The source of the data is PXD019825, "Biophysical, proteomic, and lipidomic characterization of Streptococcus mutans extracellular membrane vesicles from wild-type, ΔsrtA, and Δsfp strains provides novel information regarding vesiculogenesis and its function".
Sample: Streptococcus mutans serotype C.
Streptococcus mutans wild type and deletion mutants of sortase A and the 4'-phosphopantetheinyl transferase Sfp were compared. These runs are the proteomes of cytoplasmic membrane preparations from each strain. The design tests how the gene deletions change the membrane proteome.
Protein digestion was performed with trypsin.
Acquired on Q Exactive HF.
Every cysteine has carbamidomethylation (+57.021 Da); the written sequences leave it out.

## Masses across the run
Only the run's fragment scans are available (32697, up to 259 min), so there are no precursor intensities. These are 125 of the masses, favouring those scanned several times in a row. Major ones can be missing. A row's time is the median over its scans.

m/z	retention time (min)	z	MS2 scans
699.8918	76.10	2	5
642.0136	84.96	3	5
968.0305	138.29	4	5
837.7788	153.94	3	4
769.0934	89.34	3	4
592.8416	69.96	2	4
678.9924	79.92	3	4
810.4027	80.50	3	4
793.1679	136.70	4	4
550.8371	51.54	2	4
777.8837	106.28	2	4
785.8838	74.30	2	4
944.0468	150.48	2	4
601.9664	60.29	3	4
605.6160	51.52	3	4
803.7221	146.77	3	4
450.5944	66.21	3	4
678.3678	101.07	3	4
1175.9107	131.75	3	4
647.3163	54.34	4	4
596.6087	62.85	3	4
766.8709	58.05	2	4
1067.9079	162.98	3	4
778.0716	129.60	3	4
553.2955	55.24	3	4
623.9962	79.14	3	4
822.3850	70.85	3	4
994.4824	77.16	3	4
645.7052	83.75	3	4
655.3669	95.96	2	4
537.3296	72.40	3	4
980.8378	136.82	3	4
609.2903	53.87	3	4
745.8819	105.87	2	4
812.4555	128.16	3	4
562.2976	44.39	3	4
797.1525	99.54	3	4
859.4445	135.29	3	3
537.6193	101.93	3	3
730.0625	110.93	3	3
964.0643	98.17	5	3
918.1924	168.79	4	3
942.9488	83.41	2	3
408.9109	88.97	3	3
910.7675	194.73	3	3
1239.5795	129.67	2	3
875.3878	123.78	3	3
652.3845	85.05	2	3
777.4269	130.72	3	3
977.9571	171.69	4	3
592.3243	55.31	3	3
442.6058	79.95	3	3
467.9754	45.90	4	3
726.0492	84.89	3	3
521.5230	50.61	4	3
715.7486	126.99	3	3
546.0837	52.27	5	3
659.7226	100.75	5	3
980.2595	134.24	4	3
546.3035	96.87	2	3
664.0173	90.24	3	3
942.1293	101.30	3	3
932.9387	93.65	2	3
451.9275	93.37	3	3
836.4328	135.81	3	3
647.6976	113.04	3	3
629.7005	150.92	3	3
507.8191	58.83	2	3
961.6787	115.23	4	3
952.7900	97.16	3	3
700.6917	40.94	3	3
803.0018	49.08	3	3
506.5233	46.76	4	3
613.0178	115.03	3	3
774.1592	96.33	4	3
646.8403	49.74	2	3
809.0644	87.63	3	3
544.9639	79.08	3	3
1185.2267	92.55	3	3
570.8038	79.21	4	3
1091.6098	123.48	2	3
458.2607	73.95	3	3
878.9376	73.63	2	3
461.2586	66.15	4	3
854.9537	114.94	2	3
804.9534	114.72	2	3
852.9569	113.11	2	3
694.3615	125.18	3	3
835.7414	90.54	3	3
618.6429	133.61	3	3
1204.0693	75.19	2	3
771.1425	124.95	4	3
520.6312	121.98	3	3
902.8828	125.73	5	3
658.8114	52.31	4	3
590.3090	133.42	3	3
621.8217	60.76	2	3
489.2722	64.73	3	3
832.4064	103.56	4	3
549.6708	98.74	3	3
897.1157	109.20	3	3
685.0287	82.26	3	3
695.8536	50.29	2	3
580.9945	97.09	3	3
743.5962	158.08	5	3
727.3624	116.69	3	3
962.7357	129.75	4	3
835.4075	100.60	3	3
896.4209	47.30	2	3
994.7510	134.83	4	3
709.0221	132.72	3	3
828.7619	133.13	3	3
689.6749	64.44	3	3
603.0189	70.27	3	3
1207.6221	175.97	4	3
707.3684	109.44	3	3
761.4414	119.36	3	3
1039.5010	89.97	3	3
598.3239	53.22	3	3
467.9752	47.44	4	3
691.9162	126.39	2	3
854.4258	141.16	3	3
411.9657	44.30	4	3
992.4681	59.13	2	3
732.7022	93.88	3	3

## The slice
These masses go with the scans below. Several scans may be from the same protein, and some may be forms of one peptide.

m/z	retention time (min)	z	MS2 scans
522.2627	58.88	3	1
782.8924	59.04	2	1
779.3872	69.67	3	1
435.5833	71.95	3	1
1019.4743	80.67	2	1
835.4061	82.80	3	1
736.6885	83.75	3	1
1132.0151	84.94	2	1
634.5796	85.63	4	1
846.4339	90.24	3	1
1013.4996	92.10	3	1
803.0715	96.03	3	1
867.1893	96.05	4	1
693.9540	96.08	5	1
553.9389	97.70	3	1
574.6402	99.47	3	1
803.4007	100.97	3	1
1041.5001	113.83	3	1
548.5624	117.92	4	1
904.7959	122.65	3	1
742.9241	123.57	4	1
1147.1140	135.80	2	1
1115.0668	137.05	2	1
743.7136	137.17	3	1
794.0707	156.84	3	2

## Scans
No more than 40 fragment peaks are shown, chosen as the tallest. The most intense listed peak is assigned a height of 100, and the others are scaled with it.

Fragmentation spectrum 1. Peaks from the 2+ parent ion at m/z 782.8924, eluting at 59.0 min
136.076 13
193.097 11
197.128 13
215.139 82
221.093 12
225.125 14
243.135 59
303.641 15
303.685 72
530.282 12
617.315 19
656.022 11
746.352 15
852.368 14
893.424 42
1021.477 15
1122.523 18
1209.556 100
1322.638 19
Peak annotations:
530.28	y4
617.32	y5 +S
746.35	y6 +E
893.42	y7 +F
1021.48	y8 +Q
1122.52	y9 +T
1209.56	y10 +S
1322.64	y11 +I
243.14	b2 +EI
215.14	a2
Proposed peptides:
#1 EIISTQFESHFAR, probability 99%

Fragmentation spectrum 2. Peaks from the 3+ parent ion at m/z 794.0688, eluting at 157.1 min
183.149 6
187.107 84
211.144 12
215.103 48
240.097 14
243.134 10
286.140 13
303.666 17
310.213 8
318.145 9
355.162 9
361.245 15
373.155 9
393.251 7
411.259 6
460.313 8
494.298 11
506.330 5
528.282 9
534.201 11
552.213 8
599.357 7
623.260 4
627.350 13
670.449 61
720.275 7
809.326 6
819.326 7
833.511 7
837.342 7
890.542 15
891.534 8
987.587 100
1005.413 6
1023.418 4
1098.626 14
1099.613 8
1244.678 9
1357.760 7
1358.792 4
Peak annotations:
361.25	y3 +TLK
460.31	y4 +V
670.45	y6 +PL
833.51	y7 +Y
890.54	y8 +G
987.59	y9 +P
494.30	y9++
1244.68	y11 +EQ
1357.76	y12 +L
215.10	b2 +DV
286.14	b3 +A
837.34	b8
1023.42	b9 +W
1098.63	y10-NH3
355.16	b4-H2O
819.33	b8-H2O
1005.41	b9-H2O
187.11	a2
183.15	internal PL-CO
211.14	internal PL
243.13	internal LE
310.21	internal PLV
318.15	internal PGY
411.26	internal PLVT
528.28	internal PGYPL
627.35	internal PGYPLV
Proposed peptides:
#1 DVASFMDAWLEQPGYPLVTLK, probability 99%

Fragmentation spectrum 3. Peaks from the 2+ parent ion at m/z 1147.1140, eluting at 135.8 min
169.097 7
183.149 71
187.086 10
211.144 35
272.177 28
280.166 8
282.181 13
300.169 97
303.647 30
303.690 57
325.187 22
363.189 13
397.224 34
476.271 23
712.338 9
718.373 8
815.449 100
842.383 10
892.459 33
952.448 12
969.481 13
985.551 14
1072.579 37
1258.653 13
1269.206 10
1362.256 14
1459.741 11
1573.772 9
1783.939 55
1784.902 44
Peak annotations:
363.19	y3 +SEK
476.27	y4 +L
815.45	y7 +PEI
985.55	y9 +GL
1072.58	y10 +S
1258.65	y11 +W
1459.74	y13 +SN
1573.77	y14 +N
1783.94	y16 +PL
892.46	y16++
300.17	b2 +LW
397.22	b3 +P
272.18	a2
183.15	internal PI-CO
211.14	internal PI
325.19	internal PLN
712.34	internal PLNSNW
Proposed peptides:
#1 LWPIPLNSNWSGLPEILSEK, probability 99%

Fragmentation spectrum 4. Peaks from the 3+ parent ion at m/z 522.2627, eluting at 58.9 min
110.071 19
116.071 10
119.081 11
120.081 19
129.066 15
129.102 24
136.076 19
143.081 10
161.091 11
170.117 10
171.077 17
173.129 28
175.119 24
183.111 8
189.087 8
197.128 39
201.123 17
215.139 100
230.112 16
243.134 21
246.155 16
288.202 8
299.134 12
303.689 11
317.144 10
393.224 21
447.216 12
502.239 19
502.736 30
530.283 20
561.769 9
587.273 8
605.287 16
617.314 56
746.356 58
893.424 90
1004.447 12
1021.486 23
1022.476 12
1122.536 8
The same neutral mass as scan 1, in a different charge state and at about the same time. Shared peaks include scan 1's b2, y4, y5, y6, y7, y8 and y9.
Peak annotations:
175.12	y1 +R
246.16	y2 +A
393.22	y3 +F
530.28	y4 +H
617.31	y5 +S
746.36	y6 +E
893.42	y7 +F
447.22	y7++
1021.49	y8 +Q
1122.54	y9 +T
561.77	y9++
605.29	y10++ +S
243.13	b2 +EI
502.24	y8-H2O++
502.74	y8-NH3++
215.14	a2
161.09	internal ST-CO
171.08	internal ST-H2O
173.13	internal IS-CO
183.11	internal IS-H2O
189.09	internal ST
201.12	internal IS
230.11	internal TQ
299.13	internal STQ-H2O
317.14	internal STQ
110.07	imm(H)
120.08	imm(F)
Proposed peptides:
#1 EIISTQFESHFAR, probability 99%

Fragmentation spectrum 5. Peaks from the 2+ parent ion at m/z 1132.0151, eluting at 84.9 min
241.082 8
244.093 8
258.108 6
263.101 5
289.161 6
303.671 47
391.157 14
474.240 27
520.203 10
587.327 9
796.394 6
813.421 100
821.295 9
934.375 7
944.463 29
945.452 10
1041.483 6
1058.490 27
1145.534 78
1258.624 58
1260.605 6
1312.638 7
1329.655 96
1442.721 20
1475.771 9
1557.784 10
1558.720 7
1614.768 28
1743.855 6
Peak annotations:
289.16	y2 +NR
474.24	y4 +NA
587.33	y5 +I
813.42	y7 +PE
944.46	y8 +M
1058.49	y9 +N
1145.53	y10 +S
1258.62	y11 +L
1329.66	y12 +A
1442.72	y13 +I
1557.78	y14 +D
1614.77	y15 +G
1743.86	y16 +E
263.10	b2 +FD
391.16	b3 +Q
520.20	b4 +E
821.30	b7 +EGD
934.38	b8 +I
796.39	y7-NH3
1041.48	y9-NH3
1312.64	y12-NH3
244.09	internal DQ
258.11	internal QE
Proposed peptides:
#1 FDQEEGDIALSNMPEINANR, probability 99%

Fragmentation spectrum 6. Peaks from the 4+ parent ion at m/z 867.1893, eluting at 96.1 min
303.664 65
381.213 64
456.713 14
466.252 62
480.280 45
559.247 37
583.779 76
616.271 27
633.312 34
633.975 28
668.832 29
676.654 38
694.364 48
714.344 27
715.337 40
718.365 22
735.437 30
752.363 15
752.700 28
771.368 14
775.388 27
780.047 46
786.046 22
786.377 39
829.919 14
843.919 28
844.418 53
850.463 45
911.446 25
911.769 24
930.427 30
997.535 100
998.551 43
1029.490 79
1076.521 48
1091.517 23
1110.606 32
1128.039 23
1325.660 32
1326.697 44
Peak annotations:
381.21	y3 +YAK
480.28	y4 +V
735.44	y7 +AAI
850.46	y8 +D
997.54	y9 +F
1110.61	y10 +L
559.25	b5
616.27	b6 +G
715.34	b7 +V
930.43	b9 +QS
1029.49	b10 +V
583.78	b11++ +H
633.31	b12++ +V
668.83	b13++ +A
718.37	b14++ +V
775.39	b15++ +N
843.92	b16++ +H
676.65	b19+++ +PDE
714.34	b20+++ +I
1128.04	b21++ +N
752.36	b21+++
786.05	b22+++ +T
456.71	b9-H2O++
752.70	b21+++ M+1
786.38	b22+++ M+1
844.42	b16++ M+1
Proposed peptides:
#1 RDATDGVQSVHVAVNHPDEINTLFDAAIVYAK, probability 99%

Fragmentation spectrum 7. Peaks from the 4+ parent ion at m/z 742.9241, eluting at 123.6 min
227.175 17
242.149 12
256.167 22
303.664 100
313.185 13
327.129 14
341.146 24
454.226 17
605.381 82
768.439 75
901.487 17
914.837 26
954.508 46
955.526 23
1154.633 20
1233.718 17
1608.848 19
Peak annotations:
605.38	y5
768.44	y6 +Y
954.51	y7 +W
1154.63	y9 +SL
914.84	y23+++
227.18	b2 +IL
1233.72	b11
242.15	internal QL
313.19	internal LAQ
341.15	internal PQD
454.23	internal PQDL
Proposed peptides:
#1 ILAQLPNRDVIKPQDLSLWYGLFLR, probability 90%

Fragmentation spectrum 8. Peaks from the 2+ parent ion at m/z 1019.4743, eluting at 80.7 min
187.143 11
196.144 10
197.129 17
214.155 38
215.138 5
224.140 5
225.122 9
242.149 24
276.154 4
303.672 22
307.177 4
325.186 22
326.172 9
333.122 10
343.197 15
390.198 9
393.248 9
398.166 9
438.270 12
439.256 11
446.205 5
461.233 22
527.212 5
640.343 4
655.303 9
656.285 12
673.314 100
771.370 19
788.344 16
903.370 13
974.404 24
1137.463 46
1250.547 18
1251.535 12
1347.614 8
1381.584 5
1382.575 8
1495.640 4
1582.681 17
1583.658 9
Peak annotations:
276.15	y2 +EK
390.20	y3 +N
461.23	y4 +A
673.31	y6 +PD
788.34	y7 +D
903.37	y8 +D
974.40	y9 +A
1137.46	y10 +Y
1250.55	y11 +I
1381.58	y12 +M
1495.64	y13 +N
1582.68	y14 +S
242.15	b2 +QI
343.20	b3 +T
655.30	y6-H2O
656.29	y6-NH3
224.14	b2-H2O
225.12	b2-NH3
325.19	b3-H2O
326.17	b3-NH3
438.27	b4-H2O
439.26	b4-NH3
771.37	b7-NH3
1347.61	b12-H2O
214.16	a2
187.14	internal IT-CO
197.13	internal IT-H2O
215.14	internal IT
333.12	internal SNM
398.17	internal PDAN
446.21	internal ISNM
527.21	internal PDANE
Proposed peptides:
#1 QITISNMIYADDPDANEK, probability 99%

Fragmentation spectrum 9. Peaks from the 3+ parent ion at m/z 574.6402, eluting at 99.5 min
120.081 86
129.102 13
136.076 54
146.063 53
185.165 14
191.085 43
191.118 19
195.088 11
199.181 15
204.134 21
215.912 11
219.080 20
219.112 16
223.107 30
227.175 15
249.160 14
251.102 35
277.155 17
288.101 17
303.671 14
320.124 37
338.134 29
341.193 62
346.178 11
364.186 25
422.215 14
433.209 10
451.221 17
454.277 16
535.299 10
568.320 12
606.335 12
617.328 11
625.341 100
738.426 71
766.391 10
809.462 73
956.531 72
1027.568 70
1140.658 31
Peak annotations:
204.13	y2 +GK
341.19	y3 +H
454.28	y4 +L
568.32	y5 +N
625.34	y6 +G
738.43	y7 +L
809.46	y8 +A
956.53	y9 +F
1027.57	y10 +A
1140.66	y11 +L
219.08	b2 +MS
129.10	y1-H2O
288.10	b3-H2O
191.09	a2
191.12	internal AF-CO
195.09	internal HG
199.18	internal LL-CO
219.11	internal AF
223.11	internal SY-CO
227.18	internal LL
249.16	internal YL-CO
251.10	internal SY
277.16	internal YL
320.12	internal SSY-H2O
338.13	internal SSY
346.18	internal SYL-H2O
364.19	internal SYL
422.22	internal GNLH
451.22	internal SSYL
120.08	imm(F)
136.08	imm(Y)
Proposed peptides:
#1 MSSYLLAFALGNLHGK, probability 99%

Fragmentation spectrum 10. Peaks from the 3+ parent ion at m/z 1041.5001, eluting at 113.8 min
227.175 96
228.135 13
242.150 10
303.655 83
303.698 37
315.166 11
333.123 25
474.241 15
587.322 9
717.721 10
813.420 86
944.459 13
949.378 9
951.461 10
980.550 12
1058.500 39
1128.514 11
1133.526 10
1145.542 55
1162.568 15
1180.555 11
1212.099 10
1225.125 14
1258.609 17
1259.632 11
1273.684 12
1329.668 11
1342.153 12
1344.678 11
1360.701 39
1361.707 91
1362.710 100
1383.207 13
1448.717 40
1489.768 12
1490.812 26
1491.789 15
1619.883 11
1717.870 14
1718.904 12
Relative to scan 5, the neutral mass is about 859.46 Da heavier. Recurring here: scan 5's y4, y5, y7, y8, y9, y10, y11 and y12.
Peak annotations:
474.24	y4
587.32	y5 +I
813.42	y7 +PE
944.46	y8 +M
1058.50	y9 +N
1145.54	y10 +S
1258.61	y11 +L
1329.67	y12 +A
1344.68	y24++
1128.51	y10-NH3
315.17	internal LSN
333.12	internal SNM
Proposed peptides:
#1 ATFDLALKFDQEEGDIALSNMPEINANR, probability 90%

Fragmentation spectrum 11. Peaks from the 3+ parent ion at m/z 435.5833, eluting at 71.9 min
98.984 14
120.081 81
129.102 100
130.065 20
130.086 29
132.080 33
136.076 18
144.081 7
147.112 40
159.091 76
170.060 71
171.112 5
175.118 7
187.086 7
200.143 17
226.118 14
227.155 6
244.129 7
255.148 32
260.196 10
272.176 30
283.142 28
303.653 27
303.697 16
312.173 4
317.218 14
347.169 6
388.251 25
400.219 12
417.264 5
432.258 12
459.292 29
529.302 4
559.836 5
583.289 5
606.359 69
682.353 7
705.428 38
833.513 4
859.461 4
Peak annotations:
147.11	y1 +K
260.20	y2 +L
317.22	y3 +G
388.25	y4 +A
459.29	y5 +A
606.36	y6 +F
705.43	y7 +V
833.51	y8 +K
417.26	y8++
559.84	y11++ +LGD
129.10	y1-H2O
130.09	y1-NH3
583.29	b5-NH3
682.35	b6-NH3
272.18	a2
171.11	internal LG
244.13	internal DK
347.17	internal FAAG
400.22	internal GDKV
120.08	imm(F)
159.09	imm(W)
Proposed peptides:
#1 WLGDKVFAAGLK, probability 99%

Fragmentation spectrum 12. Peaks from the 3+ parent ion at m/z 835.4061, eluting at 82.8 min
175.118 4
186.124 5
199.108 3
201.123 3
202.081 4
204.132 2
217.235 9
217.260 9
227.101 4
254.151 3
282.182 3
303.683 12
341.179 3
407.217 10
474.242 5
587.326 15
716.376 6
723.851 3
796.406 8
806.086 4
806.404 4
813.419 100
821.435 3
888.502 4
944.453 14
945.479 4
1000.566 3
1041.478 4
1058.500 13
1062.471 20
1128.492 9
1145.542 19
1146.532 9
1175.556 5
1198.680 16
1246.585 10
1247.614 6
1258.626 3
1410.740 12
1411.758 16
Compared with scan 5, this peptide measures about 241.18 Da heavier. Shared peaks include that scan's y4, y5, y7, y8, y9, y10 and y11. Moved by the same mass: scan 5's b7 to 1062.47 (b9 here), b8 to 1175.56 (b10 here).
Peak annotations:
175.12	y1 +R
474.24	y4 +NAN
587.33	y5 +I
716.38	y6 +E
813.42	y7 +P
407.22	y7++
944.45	y8 +M
1058.50	y9 +N
1145.54	y10 +S
1258.63	y11 +L
1062.47	b9
1175.56	b10 +I
1246.59	b11 +A
723.85	b13++ +LS
796.41	y7-NH3
1041.48	y9-NH3
1128.49	y10-NH3
186.12	b3-H2O++
199.11	internal PE-CO
201.12	internal LS
202.08	internal SN
227.10	internal PE
Proposed peptides:
#1 LKFDQEEGDIALSNMPEINANR, probability 99%

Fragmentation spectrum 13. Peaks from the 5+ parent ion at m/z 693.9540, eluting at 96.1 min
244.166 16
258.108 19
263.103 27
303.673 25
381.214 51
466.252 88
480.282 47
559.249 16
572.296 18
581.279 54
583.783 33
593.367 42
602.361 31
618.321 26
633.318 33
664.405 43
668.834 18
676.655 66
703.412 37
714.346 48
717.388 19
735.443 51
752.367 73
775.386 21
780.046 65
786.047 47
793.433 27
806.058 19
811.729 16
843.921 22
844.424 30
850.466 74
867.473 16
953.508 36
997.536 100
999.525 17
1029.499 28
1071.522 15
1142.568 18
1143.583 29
The same neutral mass as scan 6, in a different charge state and at about the same time. Recurring here: scan 6's b20+++, b21+++, b22+++, y3, y4, y7, y8 and y9.
Peak annotations:
381.21	y3 +YAK
480.28	y4 +V
593.37	y5 +I
664.41	y6 +A
735.44	y7 +A
850.47	y8 +D
997.54	y9 +F
559.25	b5
1029.50	b10
583.78	b11++ +H
633.32	b12++ +V
668.83	b13++ +A
775.39	b15++ +VN
843.92	b16++ +H
676.66	b19+++ +PDE
714.35	b20+++ +I
752.37	b21+++ +N
786.05	b22+++ +T
258.11	internal DAA
263.10	internal FD
844.42	b16++ M+1
Proposed peptides:
#1 RDATDGVQSVHVAVNHPDEINTLFDAAIVYAK, probability 99%

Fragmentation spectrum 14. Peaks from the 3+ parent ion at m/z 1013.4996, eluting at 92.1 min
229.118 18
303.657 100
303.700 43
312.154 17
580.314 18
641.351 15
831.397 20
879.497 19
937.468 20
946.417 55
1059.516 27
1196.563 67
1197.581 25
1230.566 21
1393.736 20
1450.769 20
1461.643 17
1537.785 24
Peak annotations:
831.40	y7
946.42	y8 +D
1059.52	y9 +I
1196.56	y10 +H
229.12	b2 +DL
580.31	b5 +TIH
879.50	b8 +SVL
312.15	b3-H2O
Proposed peptides:
#1 DLTIHSVLLDNNELTYHIDNENEAVR selected as M+1, probability 80%
#2 DLTIHSVLLDNN[+0.9840]ELTYHIDNENEAVR, probability 5%
#3 DLTIHSVLLDN[+0.9840]NELTYHIDNENEAVR, probability 5%

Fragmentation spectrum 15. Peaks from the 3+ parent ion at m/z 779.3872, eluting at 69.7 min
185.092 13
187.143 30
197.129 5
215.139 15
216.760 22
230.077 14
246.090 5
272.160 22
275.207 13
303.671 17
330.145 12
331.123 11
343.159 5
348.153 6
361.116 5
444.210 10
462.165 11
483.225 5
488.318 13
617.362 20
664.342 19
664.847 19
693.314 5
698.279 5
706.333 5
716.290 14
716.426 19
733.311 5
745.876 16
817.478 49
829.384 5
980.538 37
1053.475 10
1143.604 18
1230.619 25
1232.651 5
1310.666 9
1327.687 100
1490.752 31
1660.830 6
Peak annotations:
275.21	y2 +KK
488.32	y4 +NV
617.36	y5 +E
716.43	y6 +V
817.48	y7 +T
980.54	y8 +Y
1143.60	y9 +Y
1230.62	y10 +S
1327.69	y11 +P
664.34	y11++
1490.75	y12 +Y
745.88	y12++
1660.83	y14 +GI
215.14	b2 +IT
444.21	b4 +DN
733.31	b7 +MTG
1310.67	y11-NH3
197.13	b2-H2O
716.29	b7-NH3
829.38	b8-NH3
187.14	a2
185.09	internal PS
230.08	internal DN
246.09	internal NM
272.16	internal TGI
330.15	internal YPS-H2O
331.12	internal TDN
343.16	internal VEN
348.15	internal YPS
361.12	internal DNM
462.17	internal TDNM
664.85	y11++ M+1
Proposed peptides:
#1 ITDNMTGIYPSYYTVENVKK, probability 99%

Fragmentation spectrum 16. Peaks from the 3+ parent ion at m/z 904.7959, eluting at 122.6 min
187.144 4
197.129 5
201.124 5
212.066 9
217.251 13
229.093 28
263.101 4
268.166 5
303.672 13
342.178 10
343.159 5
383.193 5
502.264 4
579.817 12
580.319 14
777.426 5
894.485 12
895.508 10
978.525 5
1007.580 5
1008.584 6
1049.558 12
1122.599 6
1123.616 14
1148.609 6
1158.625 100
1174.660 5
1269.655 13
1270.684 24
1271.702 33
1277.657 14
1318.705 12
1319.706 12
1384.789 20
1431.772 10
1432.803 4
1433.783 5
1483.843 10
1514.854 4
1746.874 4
Peak annotations:
502.26	y4
777.43	y6 +FK
1158.63	y10
579.82	y10++
1271.70	y11 +I
1384.79	y12 +I
1483.84	y13 +V
1269.66	b24++
268.17	b3-H2O
263.10	internal FD
343.16	internal LGGD
580.32	y10++ M+1
Proposed peptides:
#1 ATLGGDMSFDSFVIIPANVFKTPER, probability 90%

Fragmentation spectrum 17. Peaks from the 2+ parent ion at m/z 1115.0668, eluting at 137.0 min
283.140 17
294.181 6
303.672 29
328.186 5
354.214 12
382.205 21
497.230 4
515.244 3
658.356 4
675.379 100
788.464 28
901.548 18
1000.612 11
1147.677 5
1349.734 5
Against scan 16, this peptide measures about 483.25 Da lighter. Shifted by that mass: scan 16's y6 to 294.18 (y2 here), y10 to 675.38 (y6 here), y11 to 788.46 (y7 here), y12 to 901.55 (y8 here), y13 to 1000.61 (y9 here).
Peak annotations:
294.18	y2 +FK
675.38	y6
788.46	y7 +I
901.55	y8 +I
1000.61	y9 +V
1147.68	y10 +F
1349.73	y12 +DS
515.24	b6
658.36	y6-NH3
382.21	b5-H2O
497.23	b6-H2O
283.14	internal PAN
Proposed peptides:
#1 ATLGGDMSFDSFVIIPANVFK, probability 90%

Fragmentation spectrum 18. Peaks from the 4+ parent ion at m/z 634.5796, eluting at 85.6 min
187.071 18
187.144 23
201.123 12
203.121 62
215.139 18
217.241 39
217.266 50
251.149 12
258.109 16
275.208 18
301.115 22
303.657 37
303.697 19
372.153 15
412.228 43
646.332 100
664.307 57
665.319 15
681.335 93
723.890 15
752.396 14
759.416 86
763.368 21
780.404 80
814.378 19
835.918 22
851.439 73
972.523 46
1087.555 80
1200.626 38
Peak annotations:
412.23	y3 +HQK
646.33	y5 +SF
759.42	y6 +I
972.52	y8 +NV
1087.56	y9 +D
1200.63	y10 +L
681.34	b6
780.40	b7 +V
851.44	b8 +A
203.12	b3-H2O++
664.31	b6-NH3
763.37	b7-NH3
187.07	internal GE
201.12	internal IS
258.11	internal GEA
301.12	internal NGE
372.15	internal NGEA
Proposed peptides:
#1 KFFSGNVAINGEALDNVISFHQK, probability 90%

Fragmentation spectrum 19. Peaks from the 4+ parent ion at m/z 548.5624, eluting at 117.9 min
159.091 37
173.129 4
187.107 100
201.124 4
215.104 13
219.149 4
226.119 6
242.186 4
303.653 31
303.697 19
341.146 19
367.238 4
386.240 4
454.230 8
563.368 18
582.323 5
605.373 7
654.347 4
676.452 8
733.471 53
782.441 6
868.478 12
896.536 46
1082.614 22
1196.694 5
Peak annotations:
563.37	y4
676.45	y5 +L
733.47	y6 +G
367.24	y6++
896.54	y7 +Y
1082.61	y8 +W
868.48	y14++
215.10	b2 +DV
187.11	a2
173.13	internal LS-CO
201.12	internal LS
226.12	internal PQ
242.19	internal IK
341.15	internal PQD
454.23	internal PQDL
654.35	internal PQDLSL
159.09	imm(W)
Proposed peptides:
#1 DVIKPQDLSLWYGLFLRK, probability 90%

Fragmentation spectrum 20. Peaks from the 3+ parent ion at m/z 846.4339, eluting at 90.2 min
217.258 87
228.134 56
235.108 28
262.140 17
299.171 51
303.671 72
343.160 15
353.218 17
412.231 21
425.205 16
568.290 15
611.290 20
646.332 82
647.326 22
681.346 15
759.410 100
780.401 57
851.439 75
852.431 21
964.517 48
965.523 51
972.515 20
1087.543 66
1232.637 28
Peak annotations:
412.23	y3 +HQK
646.33	y5 +SF
759.41	y6 +I
972.52	y8 +NV
1087.54	y9 +D
681.35	b6
780.40	b7 +V
851.44	b8 +A
964.52	b9 +I
235.11	internal FS
343.16	internal LDN
965.52	b9 M+1
Proposed peptides:
#1 KFFSGNVAIN[+0.9840]GEALDNVISFHQK selected as M+1, probability 75%
#2 KFFSGNVAINGEALDNVISFHQK selected as M+2, probability 15%

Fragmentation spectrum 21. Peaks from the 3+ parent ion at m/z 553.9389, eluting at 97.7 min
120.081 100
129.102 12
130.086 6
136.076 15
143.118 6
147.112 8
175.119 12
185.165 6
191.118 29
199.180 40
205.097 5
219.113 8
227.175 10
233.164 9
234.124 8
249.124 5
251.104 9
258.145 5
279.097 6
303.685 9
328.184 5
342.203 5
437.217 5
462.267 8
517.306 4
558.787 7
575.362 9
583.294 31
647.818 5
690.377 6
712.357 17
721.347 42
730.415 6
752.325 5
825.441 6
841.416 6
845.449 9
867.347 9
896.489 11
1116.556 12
Peak annotations:
175.12	y1 +R
462.27	y4 +SIS
575.36	y5 +L
712.36	y6 +D[+21.9819]
583.29	y10++
647.82	y11++ +E
721.35	y12++ +F
219.11	b2 +AF
191.12	a2
120.08	imm(F)
Proposed peptides:
#1 AFFEPQLDDLSISR, carrying a sodium ion in place of a proton (+21.982 Da) at an undetermined site, probability 90%

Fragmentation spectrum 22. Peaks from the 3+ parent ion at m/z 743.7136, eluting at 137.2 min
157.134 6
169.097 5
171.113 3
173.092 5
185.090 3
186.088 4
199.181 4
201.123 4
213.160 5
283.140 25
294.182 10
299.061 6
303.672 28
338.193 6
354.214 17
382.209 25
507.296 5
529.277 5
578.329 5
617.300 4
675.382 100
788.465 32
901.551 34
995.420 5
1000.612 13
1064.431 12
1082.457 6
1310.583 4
The same neutral mass as scan 17, at another charge and at about the same time. Recurring here: scan 17's y2, y6, y7, y8 and y9.
Peak annotations:
294.18	y2 +FK
507.30	y4 +NV
578.33	y5 +A
675.38	y6 +P
338.19	y6++
788.47	y7 +I
901.55	y8 +I
1000.61	y9 +V
173.09	b2 +AT
995.42	b10
1082.46	b11 +S
382.21	b5-H2O
1064.43	b11-H2O
1310.58	b13-H2O
169.10	internal PA
171.11	internal LG
186.09	internal AN
213.16	internal VI
283.14	internal PAN
529.28	internal PANVF
Proposed peptides:
#1 ATLGGDMSFDSFVIIPANVFK, probability 99%

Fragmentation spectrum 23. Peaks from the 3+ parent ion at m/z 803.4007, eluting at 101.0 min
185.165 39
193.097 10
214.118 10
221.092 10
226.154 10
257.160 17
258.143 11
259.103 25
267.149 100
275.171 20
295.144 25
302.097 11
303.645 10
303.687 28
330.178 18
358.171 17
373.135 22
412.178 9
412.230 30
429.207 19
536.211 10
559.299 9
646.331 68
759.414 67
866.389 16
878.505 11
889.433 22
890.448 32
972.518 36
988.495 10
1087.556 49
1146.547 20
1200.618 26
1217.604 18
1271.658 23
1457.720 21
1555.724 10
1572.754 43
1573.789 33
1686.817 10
Relative to scan 18, this peptide measures about 127.11 Da lighter. Recurring here: that scan's y3, y5, y6, y8, y9 and y10.
Peak annotations:
275.17	y2 +QK
412.23	y3 +H
559.30	y4 +F
646.33	y5 +S
759.41	y6 +I
972.52	y8 +NV
1087.56	y9 +D
1200.62	y10 +L
1271.66	y11 +A
1457.72	y13 +GE
1572.75	y14 +N[+0.9840]
295.14	b2 +FF
257.16	y2-H2O
258.14	y2-NH3
1555.72	y14-NH3
536.21	b5-NH3
267.15	a2
214.12	internal NV
259.10	internal SGN
302.10	internal N[+0.9840]GE
358.17	internal SGNV
373.14	internal N[+0.9840]GEA
Proposed peptides:
#1 FFSGNVAIN[+0.9840]GEALDNVISFHQK, probability 95%

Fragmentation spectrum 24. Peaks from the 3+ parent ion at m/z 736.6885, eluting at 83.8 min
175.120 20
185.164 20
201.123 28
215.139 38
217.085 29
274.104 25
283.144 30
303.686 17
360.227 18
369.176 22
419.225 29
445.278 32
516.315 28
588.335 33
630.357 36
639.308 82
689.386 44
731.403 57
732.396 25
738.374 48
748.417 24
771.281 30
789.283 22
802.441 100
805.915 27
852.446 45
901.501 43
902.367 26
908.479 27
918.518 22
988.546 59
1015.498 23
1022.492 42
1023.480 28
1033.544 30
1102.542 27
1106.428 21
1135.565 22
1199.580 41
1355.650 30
Against scan 15, the neutral mass is about 128.10 Da lighter. Recurring here: scan 15's b2. Moved by the same mass: scan 15's y4 to 360.23 (y3 here), y6 to 588.34 (y5 here), y7 to 689.39 (y6 here), y8 to 852.45 (y7 here), y10 to 1102.54 (y9 here).
Peak annotations:
360.23	y3 +NVK
588.34	y5 +VE
689.39	y6 +T
852.45	y7 +Y
1102.54	y9 +SY
738.37	y12++ +IYP
215.14	b2 +IT
Proposed peptides:
#1 ITDNMTGIYPSYYTVENVK, probability 99%

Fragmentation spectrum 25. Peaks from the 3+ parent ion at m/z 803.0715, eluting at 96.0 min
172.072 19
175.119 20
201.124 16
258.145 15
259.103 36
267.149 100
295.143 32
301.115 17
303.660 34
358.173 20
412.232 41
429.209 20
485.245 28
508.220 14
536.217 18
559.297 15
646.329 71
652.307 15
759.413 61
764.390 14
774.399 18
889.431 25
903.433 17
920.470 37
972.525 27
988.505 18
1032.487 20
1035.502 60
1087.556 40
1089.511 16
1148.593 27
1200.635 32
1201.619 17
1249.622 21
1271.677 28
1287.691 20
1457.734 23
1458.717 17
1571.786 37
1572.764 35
Against scan 23, the neutral mass is about 0.99 Da lighter. Shared peaks include scan 23's y4, y5, y6, y8, y9, y10, y11 and y13. Moved by the same mass: that scan's y14 to 1571.79.
Peak annotations:
412.23	y3 +HQK
559.30	y4 +F
646.33	y5 +S
759.41	y6 +I
972.53	y8 +NV
1087.56	y9 +D
1200.64	y10 +L
1271.68	y11 +A
1457.73	y13 +GE
1571.79	y14 +N
295.14	b2 +FF
652.31	b6
258.15	y2-NH3
536.22	b5-NH3
267.15	a2
172.07	internal GN
201.12	internal IS
259.10	internal SGN
301.12	internal NGE
358.17	internal SGNV
Proposed peptides:
#1 FFSGNVAINGEALDNVISFHQK, probability 99%

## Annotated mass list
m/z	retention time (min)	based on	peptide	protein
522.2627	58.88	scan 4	EIISTQFESHFAR	pepN
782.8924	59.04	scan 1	EIISTQFESHFAR	pepN
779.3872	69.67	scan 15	ITDNMTGIYPSYYTVENVKK	pepN
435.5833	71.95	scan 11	WLGDKVFAAGLK	pepN
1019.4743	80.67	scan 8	QITISNMIYADDPDANEK	pepN
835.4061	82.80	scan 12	LKFDQEEGDIALSNMPEINANR	pepN
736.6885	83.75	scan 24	ITDNMTGIYPSYYTVENVK	pepN
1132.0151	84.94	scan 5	FDQEEGDIALSNMPEINANR	pepN
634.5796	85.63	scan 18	KFFSGNVAINGEALDNVISFHQK	pepN
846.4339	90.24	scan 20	KFFSGNVAIN[+0.9840]GEALDNVISFHQK selected as M+1 (uncertain)	pepN
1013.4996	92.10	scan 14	DLTIHSVLLDNNELTYHIDNENEAVR selected as M+1 (uncertain)	pepN
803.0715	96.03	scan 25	FFSGNVAINGEALDNVISFHQK	pepN
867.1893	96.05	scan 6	RDATDGVQSVHVAVNHPDEINTLFDAAIVYAK	pepN
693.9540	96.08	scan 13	RDATDGVQSVHVAVNHPDEINTLFDAAIVYAK	pepN
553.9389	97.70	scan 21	AFFEPQLDDLSISR plus a sodium ion in place of a proton (+21.982 Da), site not determined	pepN
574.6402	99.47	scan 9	MSSYLLAFALGNLHGK	pepN
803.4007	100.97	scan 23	FFSGNVAIN[+0.9840]GEALDNVISFHQK	pepN
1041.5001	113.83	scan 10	ATFDLALKFDQEEGDIALSNMPEINANR	pepN
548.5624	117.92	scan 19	DVIKPQDLSLWYGLFLRK	pepN
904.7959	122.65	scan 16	ATLGGDMSFDSFVIIPANVFKTPER	pepN
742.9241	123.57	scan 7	ILAQLPNRDVIKPQDLSLWYGLFLR	pepN
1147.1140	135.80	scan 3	LWPIPLNSNWSGLPEILSEK	pepN
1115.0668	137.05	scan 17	ATLGGDMSFDSFVIIPANVFK	pepN
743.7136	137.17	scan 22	ATLGGDMSFDSFVIIPANVFK	pepN
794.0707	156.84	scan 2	DVASFMDAWLEQPGYPLVTLK	pepN

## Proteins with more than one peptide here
- Scans 1, 2, 3, 4, 5, 6, 7, 8, 9, 10, 11, 12, 13, 14, 15, 16, 17, 18, 19, 20, 21, 22, 23, 24 and 25: 20 peptides of Aminopeptidase (pepN, Q8DU26). These scans cover residues 27-75, 94-126, 139-166, 181-196, 350-381, 392-403, 430-450, 474-493, 640-657, 729-754, 774-798 and 804-817 of its 849 residues.